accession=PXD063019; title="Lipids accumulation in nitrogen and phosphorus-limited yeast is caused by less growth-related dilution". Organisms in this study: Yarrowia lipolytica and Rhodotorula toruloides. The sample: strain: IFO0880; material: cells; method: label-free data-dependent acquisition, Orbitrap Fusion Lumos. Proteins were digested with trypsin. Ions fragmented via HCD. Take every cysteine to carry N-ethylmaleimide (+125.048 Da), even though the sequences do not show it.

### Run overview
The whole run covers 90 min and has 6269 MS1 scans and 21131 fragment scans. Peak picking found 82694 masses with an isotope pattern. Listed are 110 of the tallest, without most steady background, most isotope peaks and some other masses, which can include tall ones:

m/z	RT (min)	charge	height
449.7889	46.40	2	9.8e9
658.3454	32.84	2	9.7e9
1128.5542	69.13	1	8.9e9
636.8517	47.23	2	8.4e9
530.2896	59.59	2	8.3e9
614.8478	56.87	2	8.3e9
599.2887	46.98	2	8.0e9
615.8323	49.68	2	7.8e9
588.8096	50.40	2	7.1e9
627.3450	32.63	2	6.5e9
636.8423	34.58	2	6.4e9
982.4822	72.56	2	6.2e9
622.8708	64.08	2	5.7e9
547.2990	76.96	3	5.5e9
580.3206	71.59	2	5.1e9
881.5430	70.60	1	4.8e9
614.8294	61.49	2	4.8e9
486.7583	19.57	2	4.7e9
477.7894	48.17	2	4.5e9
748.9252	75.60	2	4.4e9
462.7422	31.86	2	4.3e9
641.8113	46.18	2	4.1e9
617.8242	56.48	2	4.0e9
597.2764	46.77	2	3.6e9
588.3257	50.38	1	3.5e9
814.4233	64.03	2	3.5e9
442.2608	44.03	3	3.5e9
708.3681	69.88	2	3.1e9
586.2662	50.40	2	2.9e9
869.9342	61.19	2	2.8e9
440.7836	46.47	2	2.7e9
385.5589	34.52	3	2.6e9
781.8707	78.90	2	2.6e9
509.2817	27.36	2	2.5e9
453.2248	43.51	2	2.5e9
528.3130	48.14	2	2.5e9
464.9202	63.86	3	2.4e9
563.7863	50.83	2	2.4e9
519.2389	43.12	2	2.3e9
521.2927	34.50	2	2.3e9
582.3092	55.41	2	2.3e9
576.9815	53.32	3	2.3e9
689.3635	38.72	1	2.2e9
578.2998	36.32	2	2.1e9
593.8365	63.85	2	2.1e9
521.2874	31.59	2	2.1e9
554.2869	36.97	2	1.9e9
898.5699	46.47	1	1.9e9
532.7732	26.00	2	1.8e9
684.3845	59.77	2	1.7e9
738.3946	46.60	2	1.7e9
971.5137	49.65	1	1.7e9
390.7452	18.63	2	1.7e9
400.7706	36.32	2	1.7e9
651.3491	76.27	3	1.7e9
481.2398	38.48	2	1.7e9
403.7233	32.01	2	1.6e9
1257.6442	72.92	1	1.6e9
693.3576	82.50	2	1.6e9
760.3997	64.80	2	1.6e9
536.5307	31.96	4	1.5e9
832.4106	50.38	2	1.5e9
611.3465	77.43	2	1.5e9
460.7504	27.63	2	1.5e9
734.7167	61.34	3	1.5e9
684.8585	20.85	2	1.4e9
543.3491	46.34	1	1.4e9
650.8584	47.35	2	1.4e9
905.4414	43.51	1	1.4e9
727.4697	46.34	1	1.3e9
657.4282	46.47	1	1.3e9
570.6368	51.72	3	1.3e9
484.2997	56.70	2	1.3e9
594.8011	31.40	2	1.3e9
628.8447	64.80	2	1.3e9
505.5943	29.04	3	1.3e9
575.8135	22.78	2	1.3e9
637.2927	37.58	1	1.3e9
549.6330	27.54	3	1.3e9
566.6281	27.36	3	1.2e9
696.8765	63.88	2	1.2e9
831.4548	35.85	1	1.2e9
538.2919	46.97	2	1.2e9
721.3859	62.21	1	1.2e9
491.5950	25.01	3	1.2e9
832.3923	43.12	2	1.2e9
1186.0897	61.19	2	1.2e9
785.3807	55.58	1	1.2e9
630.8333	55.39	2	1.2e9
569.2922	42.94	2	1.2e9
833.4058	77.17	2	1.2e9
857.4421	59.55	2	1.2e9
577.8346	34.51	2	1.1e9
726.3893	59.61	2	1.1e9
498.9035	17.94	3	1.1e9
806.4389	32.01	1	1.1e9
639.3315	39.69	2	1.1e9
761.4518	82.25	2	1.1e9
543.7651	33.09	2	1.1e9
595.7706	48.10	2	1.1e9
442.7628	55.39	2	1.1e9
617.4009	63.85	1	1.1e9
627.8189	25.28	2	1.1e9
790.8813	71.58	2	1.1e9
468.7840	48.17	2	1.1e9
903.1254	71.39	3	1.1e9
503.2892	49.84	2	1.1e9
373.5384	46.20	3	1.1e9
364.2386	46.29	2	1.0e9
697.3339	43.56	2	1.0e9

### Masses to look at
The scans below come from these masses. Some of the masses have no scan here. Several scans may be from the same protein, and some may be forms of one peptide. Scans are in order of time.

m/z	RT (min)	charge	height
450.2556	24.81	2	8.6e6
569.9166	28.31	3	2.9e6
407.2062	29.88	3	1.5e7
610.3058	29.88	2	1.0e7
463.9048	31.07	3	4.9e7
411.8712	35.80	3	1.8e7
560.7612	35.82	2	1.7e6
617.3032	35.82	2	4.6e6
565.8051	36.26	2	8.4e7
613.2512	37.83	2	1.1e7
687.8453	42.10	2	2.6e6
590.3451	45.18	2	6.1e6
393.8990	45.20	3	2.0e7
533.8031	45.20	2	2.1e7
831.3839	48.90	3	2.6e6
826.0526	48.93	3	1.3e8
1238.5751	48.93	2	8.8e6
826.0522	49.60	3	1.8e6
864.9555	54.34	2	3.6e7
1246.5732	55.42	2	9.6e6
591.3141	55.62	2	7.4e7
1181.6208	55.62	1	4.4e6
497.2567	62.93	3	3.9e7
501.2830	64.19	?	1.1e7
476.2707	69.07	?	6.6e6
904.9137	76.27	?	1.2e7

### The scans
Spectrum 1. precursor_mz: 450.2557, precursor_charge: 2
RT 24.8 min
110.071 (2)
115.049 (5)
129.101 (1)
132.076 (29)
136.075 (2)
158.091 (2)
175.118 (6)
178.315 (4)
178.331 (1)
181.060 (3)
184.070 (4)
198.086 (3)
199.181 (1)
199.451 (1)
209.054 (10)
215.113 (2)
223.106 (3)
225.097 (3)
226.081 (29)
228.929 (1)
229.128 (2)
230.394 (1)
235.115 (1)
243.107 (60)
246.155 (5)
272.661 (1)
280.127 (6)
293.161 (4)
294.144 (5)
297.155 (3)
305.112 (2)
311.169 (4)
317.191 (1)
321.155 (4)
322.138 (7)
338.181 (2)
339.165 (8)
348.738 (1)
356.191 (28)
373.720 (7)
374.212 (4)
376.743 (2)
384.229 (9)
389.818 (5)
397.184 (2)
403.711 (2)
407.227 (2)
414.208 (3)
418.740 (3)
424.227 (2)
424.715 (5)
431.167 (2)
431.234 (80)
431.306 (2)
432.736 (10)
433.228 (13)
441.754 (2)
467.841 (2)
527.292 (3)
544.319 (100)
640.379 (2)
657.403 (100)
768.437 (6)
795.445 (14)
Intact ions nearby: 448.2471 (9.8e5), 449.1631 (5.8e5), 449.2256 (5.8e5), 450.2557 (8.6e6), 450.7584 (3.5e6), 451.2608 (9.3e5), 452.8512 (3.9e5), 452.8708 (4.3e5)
Annotation: 175.118 = y1 +R, 246.155 = y2 +A, 374.212 = y3 +Q, 431.234 = y4 +G, 544.319 = y5 +I, 272.661 = y5 2+, 657.403 = y6 +L, 243.107 = b2 +NQ, 356.191 = b3 +L, 158.091 = y1-NH3, 229.128 = y2-NH3, 414.208 = y4-NH3, 527.292 = y5-NH3, 640.379 = y6-NH3, 768.437 = y7-NH3, 225.097 = b2-H2O, 226.081 = b2-NH3, 338.181 = b3-H2O, 339.165 = b3-NH3, 215.113 = a2
Peptide: NQLIGQAR - 0.99

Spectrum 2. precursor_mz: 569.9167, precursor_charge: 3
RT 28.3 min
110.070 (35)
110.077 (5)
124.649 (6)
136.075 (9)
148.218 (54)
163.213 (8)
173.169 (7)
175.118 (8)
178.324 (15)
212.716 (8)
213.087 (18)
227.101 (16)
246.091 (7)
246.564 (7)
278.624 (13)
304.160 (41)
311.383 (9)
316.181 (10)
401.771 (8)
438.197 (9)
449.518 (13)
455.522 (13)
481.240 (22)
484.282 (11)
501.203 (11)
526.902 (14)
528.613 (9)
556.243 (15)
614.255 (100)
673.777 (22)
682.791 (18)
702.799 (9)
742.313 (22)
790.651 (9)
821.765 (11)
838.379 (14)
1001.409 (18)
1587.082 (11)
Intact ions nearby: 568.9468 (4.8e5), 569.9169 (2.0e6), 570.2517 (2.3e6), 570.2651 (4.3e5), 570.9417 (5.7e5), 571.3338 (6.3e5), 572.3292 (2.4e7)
Annotation: 175.118 = y1 +R, 304.160 = y2 +E, 556.243 = y4 +HD, 278.624 = y4 2+, 742.313 = y6 +GE, 1001.409 = y8 +MQ, 501.203 = y8 2+, 614.255 = y10 2+ +PE, 682.791 = y11 2+ +H, 526.902 = y13 3+ +TL, 481.240 = b4, 838.379 = b7 +PEM, 702.799 = b12 2+, 673.777 = y11-H2O 2+, 213.087 = b2-H2O, 316.181 = a3, 227.101 = internal PE, 110.070 = immonium H
Peptide: [Acetyl]-STLHPEMQGEHDER - 0.99

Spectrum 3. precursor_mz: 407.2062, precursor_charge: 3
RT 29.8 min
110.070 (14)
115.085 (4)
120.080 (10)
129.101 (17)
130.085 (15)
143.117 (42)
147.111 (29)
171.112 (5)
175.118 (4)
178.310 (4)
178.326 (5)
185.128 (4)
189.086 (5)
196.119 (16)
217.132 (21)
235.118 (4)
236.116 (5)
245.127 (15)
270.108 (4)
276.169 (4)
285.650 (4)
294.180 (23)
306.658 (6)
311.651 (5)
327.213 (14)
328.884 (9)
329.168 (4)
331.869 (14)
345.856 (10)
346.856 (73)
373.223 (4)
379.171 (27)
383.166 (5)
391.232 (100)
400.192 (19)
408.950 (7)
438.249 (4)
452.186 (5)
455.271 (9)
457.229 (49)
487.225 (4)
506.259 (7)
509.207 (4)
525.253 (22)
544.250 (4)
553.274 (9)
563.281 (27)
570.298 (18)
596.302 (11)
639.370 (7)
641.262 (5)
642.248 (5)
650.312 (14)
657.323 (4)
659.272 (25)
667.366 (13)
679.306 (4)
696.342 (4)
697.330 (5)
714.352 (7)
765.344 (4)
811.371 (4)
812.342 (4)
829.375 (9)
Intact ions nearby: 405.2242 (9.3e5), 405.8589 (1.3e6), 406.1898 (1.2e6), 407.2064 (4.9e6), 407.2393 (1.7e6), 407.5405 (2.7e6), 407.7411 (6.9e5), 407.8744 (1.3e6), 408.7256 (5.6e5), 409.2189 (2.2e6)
Annotation: 147.111 = y1 +K, 294.180 = y2 +F, 391.232 = y3 +P, 196.119 = y3 2+, 506.259 = y4 +D, 563.281 = y5 +G, 650.312 = y6 +S, 765.344 = y7 +D, 525.253 = y9 2+ +RQ, 171.112 = b2 +GL, 327.213 = b3 +R, 455.271 = b4 +Q, 570.298 = b5 +D, 285.650 = b5 2+, 657.323 = b6 +S, 329.168 = b6 2+, 714.352 = b7 +G, 829.375 = b8 +D, 129.101 = y1-H2O, 130.085 = y1-NH3, 276.169 = y2-H2O, 373.223 = y3-H2O, 438.249 = b4-NH3, 553.274 = b5-NH3, 696.342 = b7-H2O, 697.330 = b7-NH3, 811.371 = b8-H2O, 143.117 = a2, 217.132 = internal PF-CO, 245.127 = internal PF, 270.108 = internal GDP, 400.192 = internal RQD, 487.225 = internal RQDS, 120.080 = immonium F
Peptide: GLRQDSGDPFK - 0.99

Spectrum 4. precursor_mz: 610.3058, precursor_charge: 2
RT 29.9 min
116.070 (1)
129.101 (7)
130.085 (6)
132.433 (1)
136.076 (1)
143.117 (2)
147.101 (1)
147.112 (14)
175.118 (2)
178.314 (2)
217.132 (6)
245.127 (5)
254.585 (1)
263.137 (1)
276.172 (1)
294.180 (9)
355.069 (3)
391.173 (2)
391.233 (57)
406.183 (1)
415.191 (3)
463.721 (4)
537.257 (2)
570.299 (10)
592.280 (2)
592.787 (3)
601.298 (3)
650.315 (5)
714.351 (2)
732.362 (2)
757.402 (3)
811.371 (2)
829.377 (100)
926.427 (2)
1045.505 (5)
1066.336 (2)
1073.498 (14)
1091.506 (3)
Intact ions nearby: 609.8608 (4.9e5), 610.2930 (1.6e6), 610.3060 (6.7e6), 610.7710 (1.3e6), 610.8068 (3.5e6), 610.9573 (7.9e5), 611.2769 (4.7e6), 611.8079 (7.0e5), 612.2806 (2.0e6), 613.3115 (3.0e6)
Same neutral mass as scan 3, in a different charge state and at about the same time. Shared peaks include scan 3's b5, b7, b8, y1, y2, y3 and y6.
Annotation: 147.112 = y1 +K, 294.180 = y2 +F, 391.233 = y3 +P, 650.315 = y6 +SGD, 570.299 = b5, 714.351 = b7 +SG, 829.377 = b8 +D, 415.191 = b8 2+, 926.427 = b9 +P, 463.721 = b9 2+, 1073.498 = b10 +F, 537.257 = b10 2+, 129.101 = y1-H2O, 130.085 = y1-NH3, 276.172 = y2-H2O, 811.371 = b8-H2O, 406.183 = b8-H2O 2+, 143.117 = a2, 1045.505 = a10, 601.298 = p-H2O 2+, 217.132 = internal PF-CO, 245.127 = internal PF
Peptide: GLRQDSGDPFK - 0.99

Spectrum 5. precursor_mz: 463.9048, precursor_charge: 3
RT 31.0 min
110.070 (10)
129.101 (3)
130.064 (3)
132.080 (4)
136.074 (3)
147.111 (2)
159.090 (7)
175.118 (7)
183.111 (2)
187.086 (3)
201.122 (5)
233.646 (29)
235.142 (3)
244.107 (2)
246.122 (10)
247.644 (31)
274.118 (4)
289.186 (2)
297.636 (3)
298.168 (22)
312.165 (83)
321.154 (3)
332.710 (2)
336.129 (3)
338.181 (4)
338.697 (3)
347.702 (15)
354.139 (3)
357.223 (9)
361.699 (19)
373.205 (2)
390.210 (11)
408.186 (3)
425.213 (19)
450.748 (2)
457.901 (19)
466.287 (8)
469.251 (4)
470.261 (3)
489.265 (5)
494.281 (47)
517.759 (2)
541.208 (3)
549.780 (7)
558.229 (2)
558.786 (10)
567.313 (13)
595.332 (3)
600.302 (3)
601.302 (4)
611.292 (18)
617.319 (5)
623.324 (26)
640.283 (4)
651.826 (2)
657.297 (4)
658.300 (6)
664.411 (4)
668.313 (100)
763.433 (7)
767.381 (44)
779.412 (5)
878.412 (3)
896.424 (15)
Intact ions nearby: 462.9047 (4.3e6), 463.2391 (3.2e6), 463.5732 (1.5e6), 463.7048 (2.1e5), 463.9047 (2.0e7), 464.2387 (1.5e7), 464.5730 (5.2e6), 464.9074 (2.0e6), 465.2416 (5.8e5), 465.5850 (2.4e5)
Annotation: 175.118 = y1 +R, 338.181 = y2 +Y, 425.213 = y3 +S, 611.292 = y4 +W, 668.313 = y5 +G, 767.381 = y6 +V, 896.424 = y7 +E, 357.223 = b3 +RLS, 494.281 = b4 +H, 247.644 = b4 2+, 623.324 = b5 +E, 312.165 = b5 2+, 361.699 = b6 2+ +V, 779.412 = b7 +G, 390.210 = b7 2+, 321.154 = y2-NH3, 408.186 = y3-NH3, 297.636 = y4-NH3 2+, 878.412 = y7-H2O, 517.759 = b9-H2O 2+, 466.287 = a4, 595.332 = a5, 457.901 = p-H2O 3+, 183.111 = internal LS-H2O, 201.122 = internal LS, 244.107 = internal GW, 336.129 = internal SHE-H2O, 354.139 = internal SHE, 110.070 = immonium H, 136.074 = immonium Y, 159.090 = immonium W
Peptide: RLSHEVGWSYR - 0.99
Likely co-fragmented peptide: SWESHPVPPPEK, charge 3, m/z 463.90; its peaks: 147.111 = y1, 274.118 = b2, 373.205 = y3, 470.261 = y4, 567.313 = y5, 763.433 = y7

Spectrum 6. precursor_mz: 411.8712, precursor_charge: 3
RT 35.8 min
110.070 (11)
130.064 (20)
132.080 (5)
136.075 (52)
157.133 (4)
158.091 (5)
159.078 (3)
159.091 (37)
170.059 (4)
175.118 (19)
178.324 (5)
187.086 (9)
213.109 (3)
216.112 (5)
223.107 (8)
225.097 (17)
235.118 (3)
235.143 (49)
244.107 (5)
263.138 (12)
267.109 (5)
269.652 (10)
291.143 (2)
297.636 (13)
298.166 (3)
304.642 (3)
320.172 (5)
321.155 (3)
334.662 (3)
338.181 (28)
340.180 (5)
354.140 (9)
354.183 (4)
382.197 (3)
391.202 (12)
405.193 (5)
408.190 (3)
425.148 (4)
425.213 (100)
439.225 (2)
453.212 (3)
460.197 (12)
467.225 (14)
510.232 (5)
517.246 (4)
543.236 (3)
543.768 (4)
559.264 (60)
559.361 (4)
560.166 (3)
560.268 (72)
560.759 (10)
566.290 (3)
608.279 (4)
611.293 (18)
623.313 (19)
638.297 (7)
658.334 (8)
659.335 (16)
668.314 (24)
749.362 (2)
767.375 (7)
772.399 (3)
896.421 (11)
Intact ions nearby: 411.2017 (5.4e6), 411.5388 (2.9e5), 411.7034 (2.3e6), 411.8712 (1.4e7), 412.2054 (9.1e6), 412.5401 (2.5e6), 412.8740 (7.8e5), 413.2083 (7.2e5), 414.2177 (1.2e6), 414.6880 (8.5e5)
Against scan 5, this peptide measures about 156.10 Da lighter. Shared peaks include that scan's y1, y3, y4, y5 and y6. Moved by the same mass: that scan's b4 to 338.181 (b3 here), b5 to 467.225 (b4 here), b7 to 623.313 (b6 here).
Annotation: 175.118 = y1 +R, 425.213 = y3 +SY, 213.109 = y3 2+, 611.293 = y4 +W, 668.314 = y5 +G, 334.662 = y5 2+, 767.375 = y6 +V, 517.246 = y8 2+ +HE, 560.759 = y9 2+ +S, 338.181 = b3 +LSH, 467.225 = b4 +E, 566.290 = b5 +V, 623.313 = b6 +G, 405.193 = b7 2+ +W, 896.421 = b8 +S, 158.091 = y1-NH3, 321.155 = y2-NH3, 408.190 = y3-NH3, 297.636 = y4-NH3 2+, 749.362 = y6-H2O, 320.172 = b3-H2O, 216.112 = internal GW-CO, 225.097 = internal SH, 244.107 = internal GW, 267.109 = internal HE, 354.140 = internal SHE, 110.070 = immonium H, 136.075 = immonium Y, 159.091 = immonium W
Peptide: LSHEVGWSYR - 0.99

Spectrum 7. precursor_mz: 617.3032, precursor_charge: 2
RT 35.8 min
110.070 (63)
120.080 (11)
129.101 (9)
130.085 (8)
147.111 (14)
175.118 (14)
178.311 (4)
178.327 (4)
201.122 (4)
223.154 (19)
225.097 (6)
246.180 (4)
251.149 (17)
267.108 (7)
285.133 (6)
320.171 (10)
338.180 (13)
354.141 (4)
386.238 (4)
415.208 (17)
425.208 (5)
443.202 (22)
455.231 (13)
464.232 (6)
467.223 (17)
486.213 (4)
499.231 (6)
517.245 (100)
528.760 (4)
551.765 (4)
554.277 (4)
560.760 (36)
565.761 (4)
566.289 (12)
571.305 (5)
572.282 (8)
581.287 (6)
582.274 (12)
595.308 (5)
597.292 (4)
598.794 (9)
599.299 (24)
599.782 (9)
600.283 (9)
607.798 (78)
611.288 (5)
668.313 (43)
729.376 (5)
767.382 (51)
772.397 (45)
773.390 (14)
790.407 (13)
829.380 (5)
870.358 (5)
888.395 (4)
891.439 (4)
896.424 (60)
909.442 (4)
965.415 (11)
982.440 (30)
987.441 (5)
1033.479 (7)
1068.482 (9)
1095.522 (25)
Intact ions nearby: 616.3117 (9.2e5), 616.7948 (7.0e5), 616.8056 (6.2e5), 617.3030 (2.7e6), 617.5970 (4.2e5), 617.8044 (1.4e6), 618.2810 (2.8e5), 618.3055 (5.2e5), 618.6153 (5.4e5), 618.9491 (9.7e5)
Same neutral mass as scan 6, at another charge and at about the same time. Recurring here: that scan's b8, y1, y3, y4, y5, y6, y8 2+ and y9 2+.
Annotation: 175.118 = y1 +R, 425.208 = y3 +SY, 611.288 = y4 +W, 668.313 = y5 +G, 767.382 = y6 +V, 1033.479 = y8 +HE, 517.245 = y8 2+, 560.760 = y9 2+ +S, 201.122 = b2 +LS, 338.180 = b3 +H, 467.223 = b4 +E, 566.289 = b5 +V, 896.424 = b8 +GWS, 320.171 = b3-H2O, 225.097 = internal SH, 267.108 = internal HE, 354.141 = internal SHE, 110.070 = immonium H
Peptide: LSHEVGWSYR - 0.99

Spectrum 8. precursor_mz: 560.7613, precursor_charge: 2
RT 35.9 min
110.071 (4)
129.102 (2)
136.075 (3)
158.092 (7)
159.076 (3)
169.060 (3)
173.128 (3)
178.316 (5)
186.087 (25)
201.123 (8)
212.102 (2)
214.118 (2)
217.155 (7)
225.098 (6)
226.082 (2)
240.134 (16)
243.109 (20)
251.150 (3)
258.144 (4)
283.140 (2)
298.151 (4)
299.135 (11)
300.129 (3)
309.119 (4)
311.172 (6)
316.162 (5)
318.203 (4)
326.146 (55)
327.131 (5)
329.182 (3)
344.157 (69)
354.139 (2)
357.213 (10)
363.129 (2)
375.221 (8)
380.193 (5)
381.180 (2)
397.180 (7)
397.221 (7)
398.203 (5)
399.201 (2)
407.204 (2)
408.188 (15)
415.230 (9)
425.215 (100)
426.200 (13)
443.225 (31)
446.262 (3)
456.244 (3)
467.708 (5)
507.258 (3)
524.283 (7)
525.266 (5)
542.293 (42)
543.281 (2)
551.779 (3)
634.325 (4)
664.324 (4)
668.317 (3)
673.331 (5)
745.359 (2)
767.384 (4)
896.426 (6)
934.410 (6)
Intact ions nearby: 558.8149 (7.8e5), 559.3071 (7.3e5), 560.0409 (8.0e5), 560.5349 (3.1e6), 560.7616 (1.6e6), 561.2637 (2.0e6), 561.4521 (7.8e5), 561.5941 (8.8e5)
Against scan 6, this peptide measures about 113.08 Da lighter. The two peak together, so the shorter may have broken off the longer in the ion source. The peaks in common include scan 6's y3, y5 and y6. Shifted by that mass: scan 6's b3 to 225.098 (b2 here), b4 to 354.139 (b3 here).
Annotation: 425.215 = y3 +SYR, 668.317 = y5 +GW, 767.384 = y6 +V, 896.426 = y7 +E, 225.098 = b2 +SH, 354.139 = b3 +E, 158.092 = y1-NH3, 407.204 = y3-H2O, 408.188 = y3-NH3, 326.146 = a3, 110.071 = immonium H, 136.075 = immonium Y
Peptide: SHEVGWSYR - 0.85

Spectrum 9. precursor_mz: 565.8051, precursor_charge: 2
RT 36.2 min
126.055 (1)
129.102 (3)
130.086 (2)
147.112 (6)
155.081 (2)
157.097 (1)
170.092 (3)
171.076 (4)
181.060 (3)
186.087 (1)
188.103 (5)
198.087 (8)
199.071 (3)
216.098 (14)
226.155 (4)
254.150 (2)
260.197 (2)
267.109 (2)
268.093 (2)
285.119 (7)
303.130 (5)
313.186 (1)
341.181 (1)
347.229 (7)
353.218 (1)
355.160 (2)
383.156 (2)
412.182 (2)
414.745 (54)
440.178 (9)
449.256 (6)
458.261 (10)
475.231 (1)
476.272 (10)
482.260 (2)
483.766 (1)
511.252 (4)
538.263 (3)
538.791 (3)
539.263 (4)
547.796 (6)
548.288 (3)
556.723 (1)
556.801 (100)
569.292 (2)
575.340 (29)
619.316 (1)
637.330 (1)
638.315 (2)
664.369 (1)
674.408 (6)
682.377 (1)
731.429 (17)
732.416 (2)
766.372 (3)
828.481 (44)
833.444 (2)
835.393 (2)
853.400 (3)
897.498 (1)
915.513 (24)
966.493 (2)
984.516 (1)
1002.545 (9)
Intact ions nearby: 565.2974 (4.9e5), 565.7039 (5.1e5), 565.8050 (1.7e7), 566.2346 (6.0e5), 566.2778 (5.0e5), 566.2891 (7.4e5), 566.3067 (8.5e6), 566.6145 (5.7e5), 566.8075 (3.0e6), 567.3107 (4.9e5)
Annotation: 147.112 = y1 +K, 260.197 = y2 +L, 347.229 = y3 +S, 476.272 = y4 +E, 575.340 = y5 +V, 674.408 = y6 +V, 731.429 = y7 +G, 828.481 = y8 +P, 414.745 = y8 2+, 915.513 = y9 +S, 458.261 = y9 2+, 1002.545 = y10 +S, 216.098 = b2 +QS, 303.130 = b3 +S, 129.102 = y1-H2O, 130.086 = y1-NH3, 897.498 = y9-H2O, 449.256 = y9-H2O 2+, 198.087 = b2-H2O, 199.071 = b2-NH3, 285.119 = b3-H2O, 383.156 = b4-NH3, 440.178 = b5-NH3, 538.263 = b6-H2O, 637.330 = b7-H2O, 638.315 = b7-NH3, 766.372 = b8-H2O, 853.400 = b9-H2O, 966.493 = b10-H2O, 188.103 = a2, 556.801 = p-H2O 2+, 155.081 = internal PG, 157.097 = internal GV, 254.150 = internal PGV, 341.181 = internal SPGV, 353.218 = internal PGVV, 482.260 = internal PGVVE, 569.292 = internal PGVVES
Peptide: QSSPGVVESLK - 0.99

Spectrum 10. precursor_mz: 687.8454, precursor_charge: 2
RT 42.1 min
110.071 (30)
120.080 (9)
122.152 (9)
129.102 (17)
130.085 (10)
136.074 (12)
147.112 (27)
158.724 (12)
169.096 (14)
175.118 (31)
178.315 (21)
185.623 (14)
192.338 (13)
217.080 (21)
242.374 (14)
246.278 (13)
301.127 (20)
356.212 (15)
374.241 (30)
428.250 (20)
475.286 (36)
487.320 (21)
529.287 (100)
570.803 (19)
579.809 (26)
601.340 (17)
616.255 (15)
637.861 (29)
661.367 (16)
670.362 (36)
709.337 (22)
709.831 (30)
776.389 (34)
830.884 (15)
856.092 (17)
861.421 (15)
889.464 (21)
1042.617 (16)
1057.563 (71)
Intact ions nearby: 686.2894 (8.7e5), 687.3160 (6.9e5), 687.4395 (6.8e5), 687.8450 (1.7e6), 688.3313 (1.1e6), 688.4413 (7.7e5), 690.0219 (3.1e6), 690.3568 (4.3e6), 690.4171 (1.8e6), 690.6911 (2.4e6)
Annotation: 175.118 = y1 +R, 661.367 = y6, 776.389 = y7 +D, 889.464 = y8 +L, 1057.563 = y10 +PA, 529.287 = y10 2+, 579.809 = y11 2+ +T, 217.080 = b2 +SE, 570.803 = y11-H2O 2+
Peptide: SETPALDQSLASR - 0.90

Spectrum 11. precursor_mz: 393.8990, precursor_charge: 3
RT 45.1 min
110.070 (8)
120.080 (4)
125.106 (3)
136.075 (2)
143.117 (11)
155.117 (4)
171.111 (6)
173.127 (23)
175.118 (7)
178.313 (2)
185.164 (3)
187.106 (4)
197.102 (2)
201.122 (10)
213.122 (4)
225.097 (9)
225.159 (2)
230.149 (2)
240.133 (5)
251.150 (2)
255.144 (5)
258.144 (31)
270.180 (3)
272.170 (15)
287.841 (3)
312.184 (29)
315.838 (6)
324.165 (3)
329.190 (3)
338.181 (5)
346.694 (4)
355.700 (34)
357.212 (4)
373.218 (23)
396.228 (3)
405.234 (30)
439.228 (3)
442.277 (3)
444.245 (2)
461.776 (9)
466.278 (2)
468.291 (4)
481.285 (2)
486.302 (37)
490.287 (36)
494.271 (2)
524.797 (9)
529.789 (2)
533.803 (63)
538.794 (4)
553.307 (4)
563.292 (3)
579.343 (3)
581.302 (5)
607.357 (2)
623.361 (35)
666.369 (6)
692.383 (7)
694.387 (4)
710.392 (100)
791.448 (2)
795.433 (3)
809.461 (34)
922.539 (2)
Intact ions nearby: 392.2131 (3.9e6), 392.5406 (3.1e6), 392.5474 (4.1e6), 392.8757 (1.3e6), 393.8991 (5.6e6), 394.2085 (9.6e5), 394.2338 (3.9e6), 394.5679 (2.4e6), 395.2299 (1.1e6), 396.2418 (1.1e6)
Annotation: 175.118 = y1 +R, 272.170 = y2 +P, 373.218 = y3 +T, 486.302 = y4 +L, 623.361 = y5 +H, 312.184 = y5 2+, 710.392 = y6 +S, 355.700 = y6 2+, 809.461 = y7 +V, 405.234 = y7 2+, 922.539 = y8 +L, 461.776 = y8 2+, 490.287 = y9 2+ +G, 533.803 = y10 2+ +S, 201.122 = b2 +LS, 258.144 = b3 +G, 694.387 = b7, 255.144 = y2-NH3, 468.291 = y4-H2O, 692.383 = y6-H2O, 346.694 = y6-H2O 2+, 791.448 = y7-H2O, 396.228 = y7-H2O 2+, 481.285 = y9-H2O 2+, 524.797 = y10-H2O 2+, 240.133 = b3-H2O, 173.127 = a2, 230.149 = a3, 143.117 = internal GL-CO, 171.111 = internal GL, 187.106 = internal VS, 197.102 = internal SH-CO, 225.097 = internal SH, 251.150 = internal HL, 270.180 = internal GLV, 324.165 = internal VSH, 338.181 = internal SHL, 357.212 = internal SGLV, 439.228 = internal SHLT, 110.070 = immonium H
Peptide: LSGLVSHLTPR - 0.99

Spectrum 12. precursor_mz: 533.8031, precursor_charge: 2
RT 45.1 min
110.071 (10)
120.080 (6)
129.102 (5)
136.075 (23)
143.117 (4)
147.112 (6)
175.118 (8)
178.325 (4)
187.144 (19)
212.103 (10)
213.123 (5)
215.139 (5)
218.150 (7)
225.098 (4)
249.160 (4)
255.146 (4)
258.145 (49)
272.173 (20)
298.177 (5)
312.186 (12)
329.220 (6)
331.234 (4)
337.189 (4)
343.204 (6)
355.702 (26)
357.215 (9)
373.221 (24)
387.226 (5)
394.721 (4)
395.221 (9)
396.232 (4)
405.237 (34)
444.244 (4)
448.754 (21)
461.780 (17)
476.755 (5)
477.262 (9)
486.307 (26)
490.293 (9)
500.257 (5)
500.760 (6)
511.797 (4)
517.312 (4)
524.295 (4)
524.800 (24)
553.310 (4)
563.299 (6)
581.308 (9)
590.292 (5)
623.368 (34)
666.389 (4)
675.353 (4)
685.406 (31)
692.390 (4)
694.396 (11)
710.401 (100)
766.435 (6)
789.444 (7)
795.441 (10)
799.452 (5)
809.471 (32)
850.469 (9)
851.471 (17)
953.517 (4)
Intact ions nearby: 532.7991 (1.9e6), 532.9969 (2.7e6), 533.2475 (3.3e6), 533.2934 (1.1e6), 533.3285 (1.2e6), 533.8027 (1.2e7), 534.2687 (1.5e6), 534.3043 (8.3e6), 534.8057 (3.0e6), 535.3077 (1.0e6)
Relative to scan 11, the neutral mass is about 113.08 Da lighter. The two peak together, so the shorter may have broken off the longer in the ion source. Recurring here: scan 11's y5, y5 2+, y6, y6 2+, y7, y7 2+, y8 2+ and y9 2+. Shifted by that mass: scan 11's b7 to 581.308 (b6 here).
Annotation: 175.118 = y1 +R, 272.173 = y2 +P, 373.221 = y3 +T, 486.307 = y4 +L, 623.368 = y5 +H, 312.186 = y5 2+, 710.401 = y6 +S, 355.702 = y6 2+, 809.471 = y7 +V, 405.237 = y7 2+, 461.780 = y8 2+ +L, 490.293 = y9 2+ +G, 258.145 = b3 +SGL, 357.215 = b4 +V, 444.244 = b5 +S, 581.308 = b6 +H, 694.396 = b7 +L, 795.441 = b8 +T, 255.146 = y2-NH3, 692.390 = y6-H2O, 396.232 = y7-H2O 2+, 563.299 = b6-H2O, 329.220 = a4, 553.310 = a6, 524.800 = p-H2O 2+, 187.144 = internal LT-CO, 215.139 = internal LT, 225.098 = internal SH, 110.071 = immonium H
Peptide: SGLVSHLTPR - 0.99

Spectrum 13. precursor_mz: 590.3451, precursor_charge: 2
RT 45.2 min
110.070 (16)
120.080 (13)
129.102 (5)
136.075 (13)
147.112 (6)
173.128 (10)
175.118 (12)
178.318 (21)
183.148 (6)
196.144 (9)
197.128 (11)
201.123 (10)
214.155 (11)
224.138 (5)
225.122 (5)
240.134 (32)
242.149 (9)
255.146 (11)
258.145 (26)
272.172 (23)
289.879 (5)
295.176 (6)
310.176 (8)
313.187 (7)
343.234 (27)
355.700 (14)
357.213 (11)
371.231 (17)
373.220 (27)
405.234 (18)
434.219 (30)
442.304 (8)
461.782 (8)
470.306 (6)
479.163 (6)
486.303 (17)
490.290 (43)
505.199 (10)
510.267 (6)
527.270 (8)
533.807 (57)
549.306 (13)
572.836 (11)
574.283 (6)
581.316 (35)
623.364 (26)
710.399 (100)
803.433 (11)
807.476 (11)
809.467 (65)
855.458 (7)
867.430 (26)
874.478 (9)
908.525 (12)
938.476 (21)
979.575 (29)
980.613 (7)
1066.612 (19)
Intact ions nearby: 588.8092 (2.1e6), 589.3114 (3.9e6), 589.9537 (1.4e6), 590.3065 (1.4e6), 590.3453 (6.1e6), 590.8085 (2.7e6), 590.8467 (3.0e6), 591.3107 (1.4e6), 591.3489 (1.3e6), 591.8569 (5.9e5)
The same neutral mass as scan 11, at another charge and at about the same time. Recurring here: scan 11's y5, y6, y6 2+, y7, y7 2+, y8 2+, y9 2+ and y10 2+.
Annotation: 175.118 = y1 +R, 272.172 = y2 +P, 373.220 = y3 +T, 486.303 = y4 +L, 623.364 = y5 +H, 710.399 = y6 +S, 355.700 = y6 2+, 809.467 = y7 +V, 405.234 = y7 2+, 461.782 = y8 2+ +L, 979.575 = y9 +G, 490.290 = y9 2+, 1066.612 = y10 +S, 533.807 = y10 2+, 201.123 = b2 +LS, 258.145 = b3 +G, 371.231 = b4 +L, 470.306 = b5 +V, 807.476 = b8 +SHL, 908.525 = b9 +T, 255.146 = y2-NH3, 240.134 = b3-H2O, 173.128 = a2, 343.234 = a4, 442.304 = a5, 357.213 = internal SGLV, 110.070 = immonium H
Peptide: LSGLVSHLTPR - 0.99

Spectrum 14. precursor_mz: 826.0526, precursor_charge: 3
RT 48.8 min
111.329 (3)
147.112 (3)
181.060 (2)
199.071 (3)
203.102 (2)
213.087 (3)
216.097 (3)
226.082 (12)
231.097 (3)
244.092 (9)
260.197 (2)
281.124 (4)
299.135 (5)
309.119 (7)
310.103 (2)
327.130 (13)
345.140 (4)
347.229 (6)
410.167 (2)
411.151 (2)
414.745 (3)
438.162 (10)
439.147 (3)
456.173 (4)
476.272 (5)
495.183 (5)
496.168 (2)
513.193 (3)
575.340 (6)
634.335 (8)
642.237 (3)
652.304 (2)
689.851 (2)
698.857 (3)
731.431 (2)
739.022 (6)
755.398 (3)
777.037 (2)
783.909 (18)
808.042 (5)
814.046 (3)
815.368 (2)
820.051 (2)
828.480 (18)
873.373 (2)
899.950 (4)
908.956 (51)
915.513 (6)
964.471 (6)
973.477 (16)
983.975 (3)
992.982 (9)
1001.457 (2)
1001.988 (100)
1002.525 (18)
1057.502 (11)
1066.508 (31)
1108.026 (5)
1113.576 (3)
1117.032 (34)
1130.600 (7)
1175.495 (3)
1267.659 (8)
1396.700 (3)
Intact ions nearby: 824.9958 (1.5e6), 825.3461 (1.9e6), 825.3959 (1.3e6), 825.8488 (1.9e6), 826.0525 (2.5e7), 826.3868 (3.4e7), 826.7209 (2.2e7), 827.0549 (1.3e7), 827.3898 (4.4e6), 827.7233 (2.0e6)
Compared with scan 9, the neutral mass is about 1345.54 Da heavier. Shared peaks include that scan's y2, y3, y4, y5, y7, y8, y8 2+ and y9.
Annotation: 147.112 = y1 +K, 260.197 = y2 +L, 347.229 = y3 +S, 476.272 = y4 +E, 575.340 = y5 +V, 731.431 = y7 +GV, 828.480 = y8 +P, 414.745 = y8 2+, 915.513 = y9 +S, 1130.600 = y11 +QS, 1267.659 = y12 +H, 634.335 = y12 2+, 1396.700 = y13 +E, 698.857 = y13 2+, 755.398 = y14 2+ +L, 783.909 = y15 2+ +G, 908.956 = y17 2+ +YS, 973.477 = y18 2+ +E, 1001.988 = y19 2+ +G, 1066.508 = y20 2+ +E, 1117.032 = y21 2+ +T, 244.092 = b2 +EN, 345.140 = b3 +T, 873.373 = b16 2+, 1113.576 = y11-NH3, 689.851 = y13-H2O 2+, 899.950 = y17-H2O 2+, 964.471 = y18-H2O 2+, 992.982 = y19-H2O 2+, 1057.502 = y20-H2O 2+, 1108.026 = y21-H2O 2+, 226.082 = b2-H2O, 327.130 = b3-H2O, 456.173 = b4-H2O, 513.193 = b5-H2O, 642.237 = b6-H2O, 216.097 = a2, 820.051 = p-H2O 3+, 203.102 = internal TE-CO, 213.087 = internal TE-H2O, 231.097 = internal TE
Peptide: ENTEGEYSGLEHQSSPGVVESLK - 0.99

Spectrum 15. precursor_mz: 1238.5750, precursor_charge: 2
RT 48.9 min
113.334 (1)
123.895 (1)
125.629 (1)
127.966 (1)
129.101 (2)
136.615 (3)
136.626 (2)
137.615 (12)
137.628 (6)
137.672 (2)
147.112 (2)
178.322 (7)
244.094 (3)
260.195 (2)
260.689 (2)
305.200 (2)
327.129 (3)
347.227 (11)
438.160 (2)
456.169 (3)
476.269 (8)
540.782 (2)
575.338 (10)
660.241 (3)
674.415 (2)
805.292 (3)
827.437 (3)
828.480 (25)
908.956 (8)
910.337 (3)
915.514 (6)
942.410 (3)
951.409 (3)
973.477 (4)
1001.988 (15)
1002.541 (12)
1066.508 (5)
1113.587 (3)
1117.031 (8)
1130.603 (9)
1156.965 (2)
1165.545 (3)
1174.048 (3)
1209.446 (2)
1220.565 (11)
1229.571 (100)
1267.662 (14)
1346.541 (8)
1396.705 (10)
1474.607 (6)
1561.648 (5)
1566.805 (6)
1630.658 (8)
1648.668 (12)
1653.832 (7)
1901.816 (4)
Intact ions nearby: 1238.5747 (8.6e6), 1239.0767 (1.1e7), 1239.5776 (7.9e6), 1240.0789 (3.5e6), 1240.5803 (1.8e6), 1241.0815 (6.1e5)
Same neutral mass as scan 14, at another charge and at about the same time. Recurring here: scan 14's y11, y12, y13, y17 2+, y18 2+, y19 2+, y20 2+ and y21 2+.
Annotation: 147.112 = y1 +K, 260.195 = y2 +L, 347.227 = y3 +S, 476.269 = y4 +E, 575.338 = y5 +V, 674.415 = y6 +V, 828.480 = y8 +PG, 915.514 = y9 +S, 1002.541 = y10 +S, 1130.603 = y11 +Q, 1267.662 = y12 +H, 1396.705 = y13 +E, 1566.805 = y15 +GL, 1653.832 = y16 +S, 908.956 = y17 2+ +Y, 973.477 = y18 2+ +E, 1001.988 = y19 2+ +G, 1066.508 = y20 2+ +E, 1117.031 = y21 2+ +T, 1174.048 = y22 2+ +N, 244.094 = b2 +EN, 660.241 = b6, 910.337 = b8 +YS, 1346.541 = b12, 1474.607 = b13 +Q, 1561.648 = b14 +S, 1648.668 = b15 +S, 1901.816 = b18 +PGV, 951.409 = b18 2+, 129.101 = y1-H2O, 1113.587 = y11-NH3, 327.129 = b3-H2O, 456.169 = b4-H2O, 805.292 = b7-H2O, 1630.658 = b15-H2O, 942.410 = b18-H2O 2+, 1229.571 = p-H2O 2+
Peptide: ENTEGEYSGLEHQSSPGVVESLK - 0.99

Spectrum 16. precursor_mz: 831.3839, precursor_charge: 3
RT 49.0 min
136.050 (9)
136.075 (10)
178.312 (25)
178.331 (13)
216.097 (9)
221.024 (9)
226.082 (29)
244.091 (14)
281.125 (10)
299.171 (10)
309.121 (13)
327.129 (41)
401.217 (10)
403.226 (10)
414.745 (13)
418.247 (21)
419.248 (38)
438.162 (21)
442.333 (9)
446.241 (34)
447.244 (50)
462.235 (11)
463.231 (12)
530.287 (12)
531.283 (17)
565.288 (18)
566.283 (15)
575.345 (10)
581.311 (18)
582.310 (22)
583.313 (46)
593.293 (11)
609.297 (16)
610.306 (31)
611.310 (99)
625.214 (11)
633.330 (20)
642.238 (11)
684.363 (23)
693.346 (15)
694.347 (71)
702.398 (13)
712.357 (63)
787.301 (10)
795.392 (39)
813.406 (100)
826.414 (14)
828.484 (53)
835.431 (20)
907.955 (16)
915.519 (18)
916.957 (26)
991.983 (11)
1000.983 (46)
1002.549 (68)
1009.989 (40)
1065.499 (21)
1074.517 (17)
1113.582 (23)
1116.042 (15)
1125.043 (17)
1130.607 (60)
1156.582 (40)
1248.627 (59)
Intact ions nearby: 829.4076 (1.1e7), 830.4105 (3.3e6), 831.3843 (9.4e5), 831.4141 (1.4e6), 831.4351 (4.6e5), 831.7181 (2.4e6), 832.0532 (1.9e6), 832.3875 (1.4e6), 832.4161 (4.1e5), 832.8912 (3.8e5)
Annotation: 575.345 = y5, 828.484 = y8 +PGV, 414.745 = y8 2+, 915.519 = y9 +S, 1002.549 = y10 +S, 1130.607 = y11 +Q, 835.431 = y16 2+, 916.957 = y17 2+ +Y, 1009.989 = y19 2+ +GE, 1074.517 = y20 2+ +E, 1125.043 = y21 2+ +T, 244.091 = b2 +EN, 1113.582 = y11-NH3, 633.330 = y12-H2O 2+, 826.414 = y16-H2O 2+, 907.955 = y17-H2O 2+, 1000.983 = y19-H2O 2+, 1065.499 = y20-H2O 2+, 1116.042 = y21-H2O 2+, 226.082 = b2-H2O, 327.129 = b3-H2O, 642.238 = b6-H2O, 216.097 = a2, 136.075 = immonium Y
Peptide: ENTEGEYSGLEH[Oxidation]QSSPGVVESLK - 0.35

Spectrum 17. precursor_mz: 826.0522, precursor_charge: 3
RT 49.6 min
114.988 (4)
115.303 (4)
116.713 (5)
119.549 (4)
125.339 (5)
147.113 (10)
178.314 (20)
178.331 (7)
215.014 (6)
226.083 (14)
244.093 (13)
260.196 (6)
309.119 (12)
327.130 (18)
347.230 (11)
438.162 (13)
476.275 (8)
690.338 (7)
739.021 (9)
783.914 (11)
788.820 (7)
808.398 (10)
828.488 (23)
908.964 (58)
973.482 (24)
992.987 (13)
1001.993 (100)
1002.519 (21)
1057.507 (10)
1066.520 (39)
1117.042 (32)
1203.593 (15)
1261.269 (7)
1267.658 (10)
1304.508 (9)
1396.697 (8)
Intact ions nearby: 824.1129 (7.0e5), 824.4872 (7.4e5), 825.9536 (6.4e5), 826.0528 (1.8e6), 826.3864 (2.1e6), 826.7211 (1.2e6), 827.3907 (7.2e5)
Same neutral mass as scan 15, at another charge. Recurring here: scan 15's y8, y12, y13, y17 2+, y18 2+, y19 2+, y20 2+ and y21 2+.
Annotation: 147.113 = y1 +K, 260.196 = y2 +L, 347.230 = y3 +S, 476.275 = y4 +E, 828.488 = y8, 1267.658 = y12, 1396.697 = y13 +E, 783.914 = y15 2+ +GL, 908.964 = y17 2+ +YS, 973.482 = y18 2+ +E, 1001.993 = y19 2+ +G, 1066.520 = y20 2+ +E, 1117.042 = y21 2+ +T, 244.093 = b2 +EN, 690.338 = y13-NH3 2+, 992.987 = y19-H2O 2+, 1057.507 = y20-H2O 2+, 226.083 = b2-H2O, 327.130 = b3-H2O
Peptide: ENTEGEYSGLEHQSSPGVVESLK - 0.99

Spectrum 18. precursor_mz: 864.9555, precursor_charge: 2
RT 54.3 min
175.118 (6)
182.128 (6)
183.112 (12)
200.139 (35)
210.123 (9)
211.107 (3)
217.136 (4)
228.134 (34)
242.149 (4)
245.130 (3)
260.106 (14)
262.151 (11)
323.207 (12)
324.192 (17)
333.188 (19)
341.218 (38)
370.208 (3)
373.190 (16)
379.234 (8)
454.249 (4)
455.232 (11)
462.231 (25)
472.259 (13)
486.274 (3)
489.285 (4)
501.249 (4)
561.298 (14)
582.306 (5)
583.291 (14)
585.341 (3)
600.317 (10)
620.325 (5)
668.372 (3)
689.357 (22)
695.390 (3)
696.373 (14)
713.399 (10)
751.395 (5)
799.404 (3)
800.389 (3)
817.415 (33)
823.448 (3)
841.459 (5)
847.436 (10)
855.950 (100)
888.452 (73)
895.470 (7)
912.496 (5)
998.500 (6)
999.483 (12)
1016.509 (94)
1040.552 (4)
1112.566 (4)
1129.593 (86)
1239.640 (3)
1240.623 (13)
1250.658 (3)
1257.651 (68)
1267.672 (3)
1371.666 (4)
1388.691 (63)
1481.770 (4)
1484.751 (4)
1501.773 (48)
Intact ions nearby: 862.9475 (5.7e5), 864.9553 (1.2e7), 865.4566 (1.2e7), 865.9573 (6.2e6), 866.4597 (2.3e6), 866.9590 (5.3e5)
Annotation: 175.118 = y1 +R, 262.151 = y2 +S, 333.188 = y3 +A, 462.231 = y4 +E, 561.298 = y5 +V, 689.357 = y6 +Q, 817.415 = y7 +Q, 888.452 = y8 +A, 1016.509 = y9 +Q, 1129.593 = y10 +L, 1257.651 = y11 +Q, 1388.691 = y12 +M, 1501.773 = y13 +L, 751.395 = y13 2+, 228.134 = b2 +QV, 341.218 = b3 +L, 472.259 = b4 +M, 600.317 = b5 +Q, 713.399 = b6 +L, 841.459 = b7 +Q, 912.496 = b8 +A, 1040.552 = b9 +Q, 1267.672 = b11 +QV, 799.404 = y7-H2O, 800.389 = y7-NH3, 998.500 = y9-H2O, 999.483 = y9-NH3, 1112.566 = y10-NH3, 1239.640 = y11-H2O, 1240.623 = y11-NH3, 620.325 = y11-H2O 2+, 1371.666 = y12-NH3, 1484.751 = y13-NH3, 210.123 = b2-H2O, 211.107 = b2-NH3, 323.207 = b3-H2O, 324.192 = b3-NH3, 454.249 = b4-H2O, 455.232 = b4-NH3, 582.306 = b5-H2O, 583.291 = b5-NH3, 695.390 = b6-H2O, 696.373 = b6-NH3, 823.448 = b7-H2O, 895.470 = b8-NH3, 1250.658 = b11-NH3, 200.139 = a2, 855.950 = p-H2O 2+, 217.136 = internal LM-CO, 242.149 = internal QL, 245.130 = internal LM, 260.106 = internal MQ, 370.208 = internal QLQ, 373.190 = internal LMQ, 486.274 = internal LMQL, 501.249 = internal MQLQ
Peptide: QVLMQLQAQQVEASR - 0.99

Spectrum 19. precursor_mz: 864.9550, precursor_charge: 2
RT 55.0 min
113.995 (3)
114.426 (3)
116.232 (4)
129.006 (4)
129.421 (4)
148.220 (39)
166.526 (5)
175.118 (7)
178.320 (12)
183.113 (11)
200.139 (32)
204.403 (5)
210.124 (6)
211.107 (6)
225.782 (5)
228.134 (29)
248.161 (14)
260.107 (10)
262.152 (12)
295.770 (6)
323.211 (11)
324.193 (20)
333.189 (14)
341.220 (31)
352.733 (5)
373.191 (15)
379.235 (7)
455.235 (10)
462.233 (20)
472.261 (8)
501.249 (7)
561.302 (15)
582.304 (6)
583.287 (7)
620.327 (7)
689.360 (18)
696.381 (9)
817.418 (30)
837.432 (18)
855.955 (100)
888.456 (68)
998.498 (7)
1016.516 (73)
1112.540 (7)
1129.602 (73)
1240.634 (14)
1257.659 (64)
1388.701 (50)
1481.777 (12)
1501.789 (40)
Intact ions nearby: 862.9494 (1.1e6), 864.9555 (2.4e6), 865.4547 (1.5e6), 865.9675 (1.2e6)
Same precursor as scan 18. Shared peaks include scan 18's y6, y7, y8, y9, y10, y11, y12 and y13.
Annotation: 175.118 = y1 +R, 262.152 = y2 +S, 333.189 = y3 +A, 462.233 = y4 +E, 561.302 = y5 +V, 689.360 = y6 +Q, 817.418 = y7 +Q, 888.456 = y8 +A, 1016.516 = y9 +Q, 1129.602 = y10 +L, 1257.659 = y11 +Q, 1388.701 = y12 +M, 1501.789 = y13 +L, 228.134 = b2 +QV, 341.220 = b3 +L, 472.261 = b4 +M, 998.498 = y9-H2O, 1240.634 = y11-NH3, 620.327 = y11-H2O 2+, 210.124 = b2-H2O, 211.107 = b2-NH3, 323.211 = b3-H2O, 324.193 = b3-NH3, 455.235 = b4-NH3, 582.304 = b5-H2O, 583.287 = b5-NH3, 696.381 = b6-NH3, 200.139 = a2, 855.955 = p-H2O 2+, 260.107 = internal MQ, 373.191 = internal LMQ, 501.249 = internal MQLQ
Peptide: QVLMQLQAQQVEASR - 0.99

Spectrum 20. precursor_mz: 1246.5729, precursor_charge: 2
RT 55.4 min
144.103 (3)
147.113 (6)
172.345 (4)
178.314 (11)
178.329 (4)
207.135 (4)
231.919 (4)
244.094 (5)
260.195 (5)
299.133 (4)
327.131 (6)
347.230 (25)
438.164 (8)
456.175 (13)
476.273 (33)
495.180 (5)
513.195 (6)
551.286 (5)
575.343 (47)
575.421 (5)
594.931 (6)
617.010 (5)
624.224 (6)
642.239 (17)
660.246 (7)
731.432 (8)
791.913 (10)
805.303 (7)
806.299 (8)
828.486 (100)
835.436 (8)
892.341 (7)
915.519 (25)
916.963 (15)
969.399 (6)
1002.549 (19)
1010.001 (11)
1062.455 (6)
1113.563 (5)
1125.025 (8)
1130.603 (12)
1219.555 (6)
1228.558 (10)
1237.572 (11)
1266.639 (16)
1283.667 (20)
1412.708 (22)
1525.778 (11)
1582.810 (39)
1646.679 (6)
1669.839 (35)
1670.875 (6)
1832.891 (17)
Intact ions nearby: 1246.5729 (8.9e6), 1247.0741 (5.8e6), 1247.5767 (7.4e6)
Compared with scan 14, this peptide measures about 16.00 Da heavier. The peaks in common include scan 14's y2, y3, y4, y5, y7, y8, y9 and y11. Moved by the same mass, divided by the ion's charge: that scan's y12 to 1283.667, y13 to 1412.708, y15 2+ to 791.913, y17 2+ to 916.963, y19 2+ to 1010.001.
Annotation: 147.113 = y1 +K, 260.195 = y2 +L, 347.230 = y3 +S, 476.273 = y4 +E, 575.343 = y5 +V, 731.432 = y7 +GV, 828.486 = y8 +P, 915.519 = y9 +S, 1002.549 = y10 +S, 1130.603 = y11 +Q, 1283.667 = y12 +H[Oxidation], 1412.708 = y13 +E, 1525.778 = y14 +L, 1582.810 = y15 +G, 791.913 = y15 2+, 1669.839 = y16 +S, 835.436 = y16 2+, 1832.891 = y17 +Y, 916.963 = y17 2+, 1010.001 = y19 2+ +GE, 1125.025 = y21 2+ +TE, 244.094 = b2 +EN, 660.246 = b6, 1266.639 = y12-NH3, 327.131 = b3-H2O, 456.175 = b4-H2O, 513.195 = b5-H2O, 642.239 = b6-H2O, 805.303 = b7-H2O, 806.299 = b7-NH3, 892.341 = b8-H2O, 1062.455 = b10-H2O, 1646.679 = b15-H2O, 1237.572 = p-H2O 2+
Peptide: ENTEGEYSGLEH[Oxidation]QSSPGVVESLK - 0.90

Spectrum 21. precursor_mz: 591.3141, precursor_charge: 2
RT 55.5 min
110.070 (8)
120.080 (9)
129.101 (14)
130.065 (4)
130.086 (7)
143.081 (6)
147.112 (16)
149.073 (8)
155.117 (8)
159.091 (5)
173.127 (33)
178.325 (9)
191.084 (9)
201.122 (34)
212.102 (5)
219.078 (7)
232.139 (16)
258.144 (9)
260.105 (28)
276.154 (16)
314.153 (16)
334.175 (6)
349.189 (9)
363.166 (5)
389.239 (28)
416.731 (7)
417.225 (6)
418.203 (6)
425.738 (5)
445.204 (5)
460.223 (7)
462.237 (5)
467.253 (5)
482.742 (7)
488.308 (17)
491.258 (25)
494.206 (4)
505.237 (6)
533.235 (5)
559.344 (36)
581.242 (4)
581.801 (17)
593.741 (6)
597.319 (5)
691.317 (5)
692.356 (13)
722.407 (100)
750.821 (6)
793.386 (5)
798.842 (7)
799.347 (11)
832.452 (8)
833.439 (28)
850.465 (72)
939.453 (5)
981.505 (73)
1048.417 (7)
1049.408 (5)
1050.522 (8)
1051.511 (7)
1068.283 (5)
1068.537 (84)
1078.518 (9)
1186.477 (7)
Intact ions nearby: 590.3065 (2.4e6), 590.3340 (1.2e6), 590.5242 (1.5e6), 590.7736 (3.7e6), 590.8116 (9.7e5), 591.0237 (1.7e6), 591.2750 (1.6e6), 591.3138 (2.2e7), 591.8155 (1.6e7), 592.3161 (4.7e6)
Annotation: 147.112 = y1 +K, 276.154 = y2 +E, 389.239 = y3 +L, 488.308 = y4 +V, 559.344 = y5 +A, 722.407 = y6 +Y, 850.465 = y7 +Q, 425.738 = y7 2+, 981.505 = y8 +M, 491.258 = y8 2+, 1068.537 = y9 +S, 201.122 = b2 +LS, 460.223 = b4 +MQ, 793.386 = b7 +YAV, 129.101 = y1-H2O, 130.086 = y1-NH3, 258.144 = y2-H2O, 832.452 = y7-H2O, 833.439 = y7-NH3, 416.731 = y7-H2O 2+, 417.225 = y7-NH3 2+, 482.742 = y8-NH3 2+, 1050.522 = y9-H2O, 1051.511 = y9-NH3, 314.153 = b3-H2O, 173.127 = a2, 191.084 = internal SM-CO, 219.078 = internal SM, 260.105 = internal MQ, 334.175 = internal YAV, 363.166 = internal QYA, 462.237 = internal QYAV, 494.206 = internal MQYA
Peptide: LSMQYAVLEK - 0.99

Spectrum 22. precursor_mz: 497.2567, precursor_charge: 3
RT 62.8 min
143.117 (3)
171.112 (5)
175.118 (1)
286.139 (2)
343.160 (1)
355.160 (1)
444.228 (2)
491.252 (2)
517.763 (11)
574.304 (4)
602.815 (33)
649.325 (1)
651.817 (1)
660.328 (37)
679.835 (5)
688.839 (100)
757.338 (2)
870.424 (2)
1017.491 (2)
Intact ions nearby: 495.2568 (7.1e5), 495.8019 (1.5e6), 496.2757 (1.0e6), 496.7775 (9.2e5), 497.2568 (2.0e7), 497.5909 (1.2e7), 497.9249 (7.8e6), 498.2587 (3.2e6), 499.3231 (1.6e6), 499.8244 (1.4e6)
Annotation: 175.118 = y1 +R, 660.328 = y4 +TCR, 444.228 = y6 2+ +LN, 517.763 = y7 2+ +F, 574.304 = y8 2+ +L, 602.815 = y9 2+ +G, 688.839 = y11 2+ +GD, 171.112 = b2 +LG, 286.139 = b3 +D, 343.160 = b4 +G, 757.338 = y5-NH3, 870.424 = y6-NH3, 1017.491 = y7-NH3, 651.817 = y10-NH3 2+, 679.835 = y11-H2O 2+, 649.325 = b11-H2O 2+, 143.117 = a2, 491.252 = p-H2O 3+
Peptide: LGDGLFLNTCRR - 0.99

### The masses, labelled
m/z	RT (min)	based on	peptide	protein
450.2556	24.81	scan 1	NQLIGQAR	a variant or close relative of Isocitrate dehydrogenase [NAD] subunit 1, mitochondrial (A0A511KF91)
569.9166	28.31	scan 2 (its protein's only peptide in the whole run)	[Acetyl]-STLHPEMQGEHDER	Sodium/calcium exchanger protein-domain containing protein (A0A2T0AHQ4) (rests on one peptide)
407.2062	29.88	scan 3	GLRQDSGDPFK	Nicotinate phosphoribosyltransferase (A0A0K3CKI7)
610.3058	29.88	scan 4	GLRQDSGDPFK	Nicotinate phosphoribosyltransferase (A0A0K3CKI7)
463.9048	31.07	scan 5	RLSHEVGWSYR	60S ribosomal protein l16 (A0A511KMK3)
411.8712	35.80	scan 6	LSHEVGWSYR	60S ribosomal protein l16 (A0A511KMK3)
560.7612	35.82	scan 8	SHEVGWSYR	60S ribosomal protein l16 (A0A511KMK3)
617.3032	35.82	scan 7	LSHEVGWSYR	60S ribosomal protein l16 (A0A511KMK3)
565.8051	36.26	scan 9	QSSPGVVESLK	Isocitrate dehydrogenase [NAD] subunit 1, mitochondrial (A0A511KF91)
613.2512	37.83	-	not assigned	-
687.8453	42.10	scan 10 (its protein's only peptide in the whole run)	SETPALDQSLASR	Vacuole protein (A0A2S9ZX23) (rests on one peptide)
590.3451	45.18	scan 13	LSGLVSHLTPR	RHTO0S02e14972g1_1 (A0A061AK10)
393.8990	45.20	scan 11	LSGLVSHLTPR	RHTO0S02e14972g1_1 (A0A061AK10)
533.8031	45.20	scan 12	SGLVSHLTPR	RHTO0S02e14972g1_1 (A0A061AK10)
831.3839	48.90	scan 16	ENTEGEYSGLEH[Oxidation]QSSPGVVESLK (only a guess)	Isocitrate dehydrogenase [NAD] subunit 1, mitochondrial (A0A511KF91), if the peptide is right
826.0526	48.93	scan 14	ENTEGEYSGLEHQSSPGVVESLK	Isocitrate dehydrogenase [NAD] subunit 1, mitochondrial (A0A511KF91)
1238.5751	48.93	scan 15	ENTEGEYSGLEHQSSPGVVESLK	Isocitrate dehydrogenase [NAD] subunit 1, mitochondrial (A0A511KF91)
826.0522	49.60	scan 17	ENTEGEYSGLEHQSSPGVVESLK	Isocitrate dehydrogenase [NAD] subunit 1, mitochondrial (A0A511KF91)
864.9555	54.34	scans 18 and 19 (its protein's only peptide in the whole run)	QVLMQLQAQQVEASR	Prefoldin (A0A0K3C7F7) (rests on one peptide)
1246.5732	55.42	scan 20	ENTEGEYSGLEH[Oxidation]QSSPGVVESLK	Isocitrate dehydrogenase [NAD] subunit 1, mitochondrial (A0A511KF91)
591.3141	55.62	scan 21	LSMQYAVLEK	Nicotinate phosphoribosyltransferase (A0A0K3CKI7)
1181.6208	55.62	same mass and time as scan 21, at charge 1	LSMQYAVLEK	Nicotinate phosphoribosyltransferase (A0A0K3CKI7)
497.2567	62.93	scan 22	LGDGLFLNTCRR	Isocitrate dehydrogenase [NAD] subunit 1, mitochondrial (A0A511KF91)
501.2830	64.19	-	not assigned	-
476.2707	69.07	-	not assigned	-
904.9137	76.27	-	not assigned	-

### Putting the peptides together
- Scans 1, 9, 14, 15, 17, 20 and 22: 4 peptides of Isocitrate dehydrogenase [NAD] subunit 1, mitochondrial (Rt10032_c07g3058, A0A511KF91) or of its close relatives. Scan 16 may belong here too.
- Scans 3, 4 and 21: 2 peptides of Nicotinate phosphoribosyltransferase (FGENESH: predicted gene_12.200, A0A0K3CKI7). These scans cover residues 23-32 and 303-313 of its 454 residues.
- Scans 5, 6, 7 and 8: 3 peptides of 60S ribosomal protein l16 (Rt10032_c16g5625, A0A511KMK3). These scans cover residues 160-170 of its 220 residues.
- Scans 11, 12 and 13: 2 peptides of RHTO0S02e14972g1_1 (RHTO0S_02e14972g, A0A061AK10). These scans cover residues 12-22 of its 422 residues.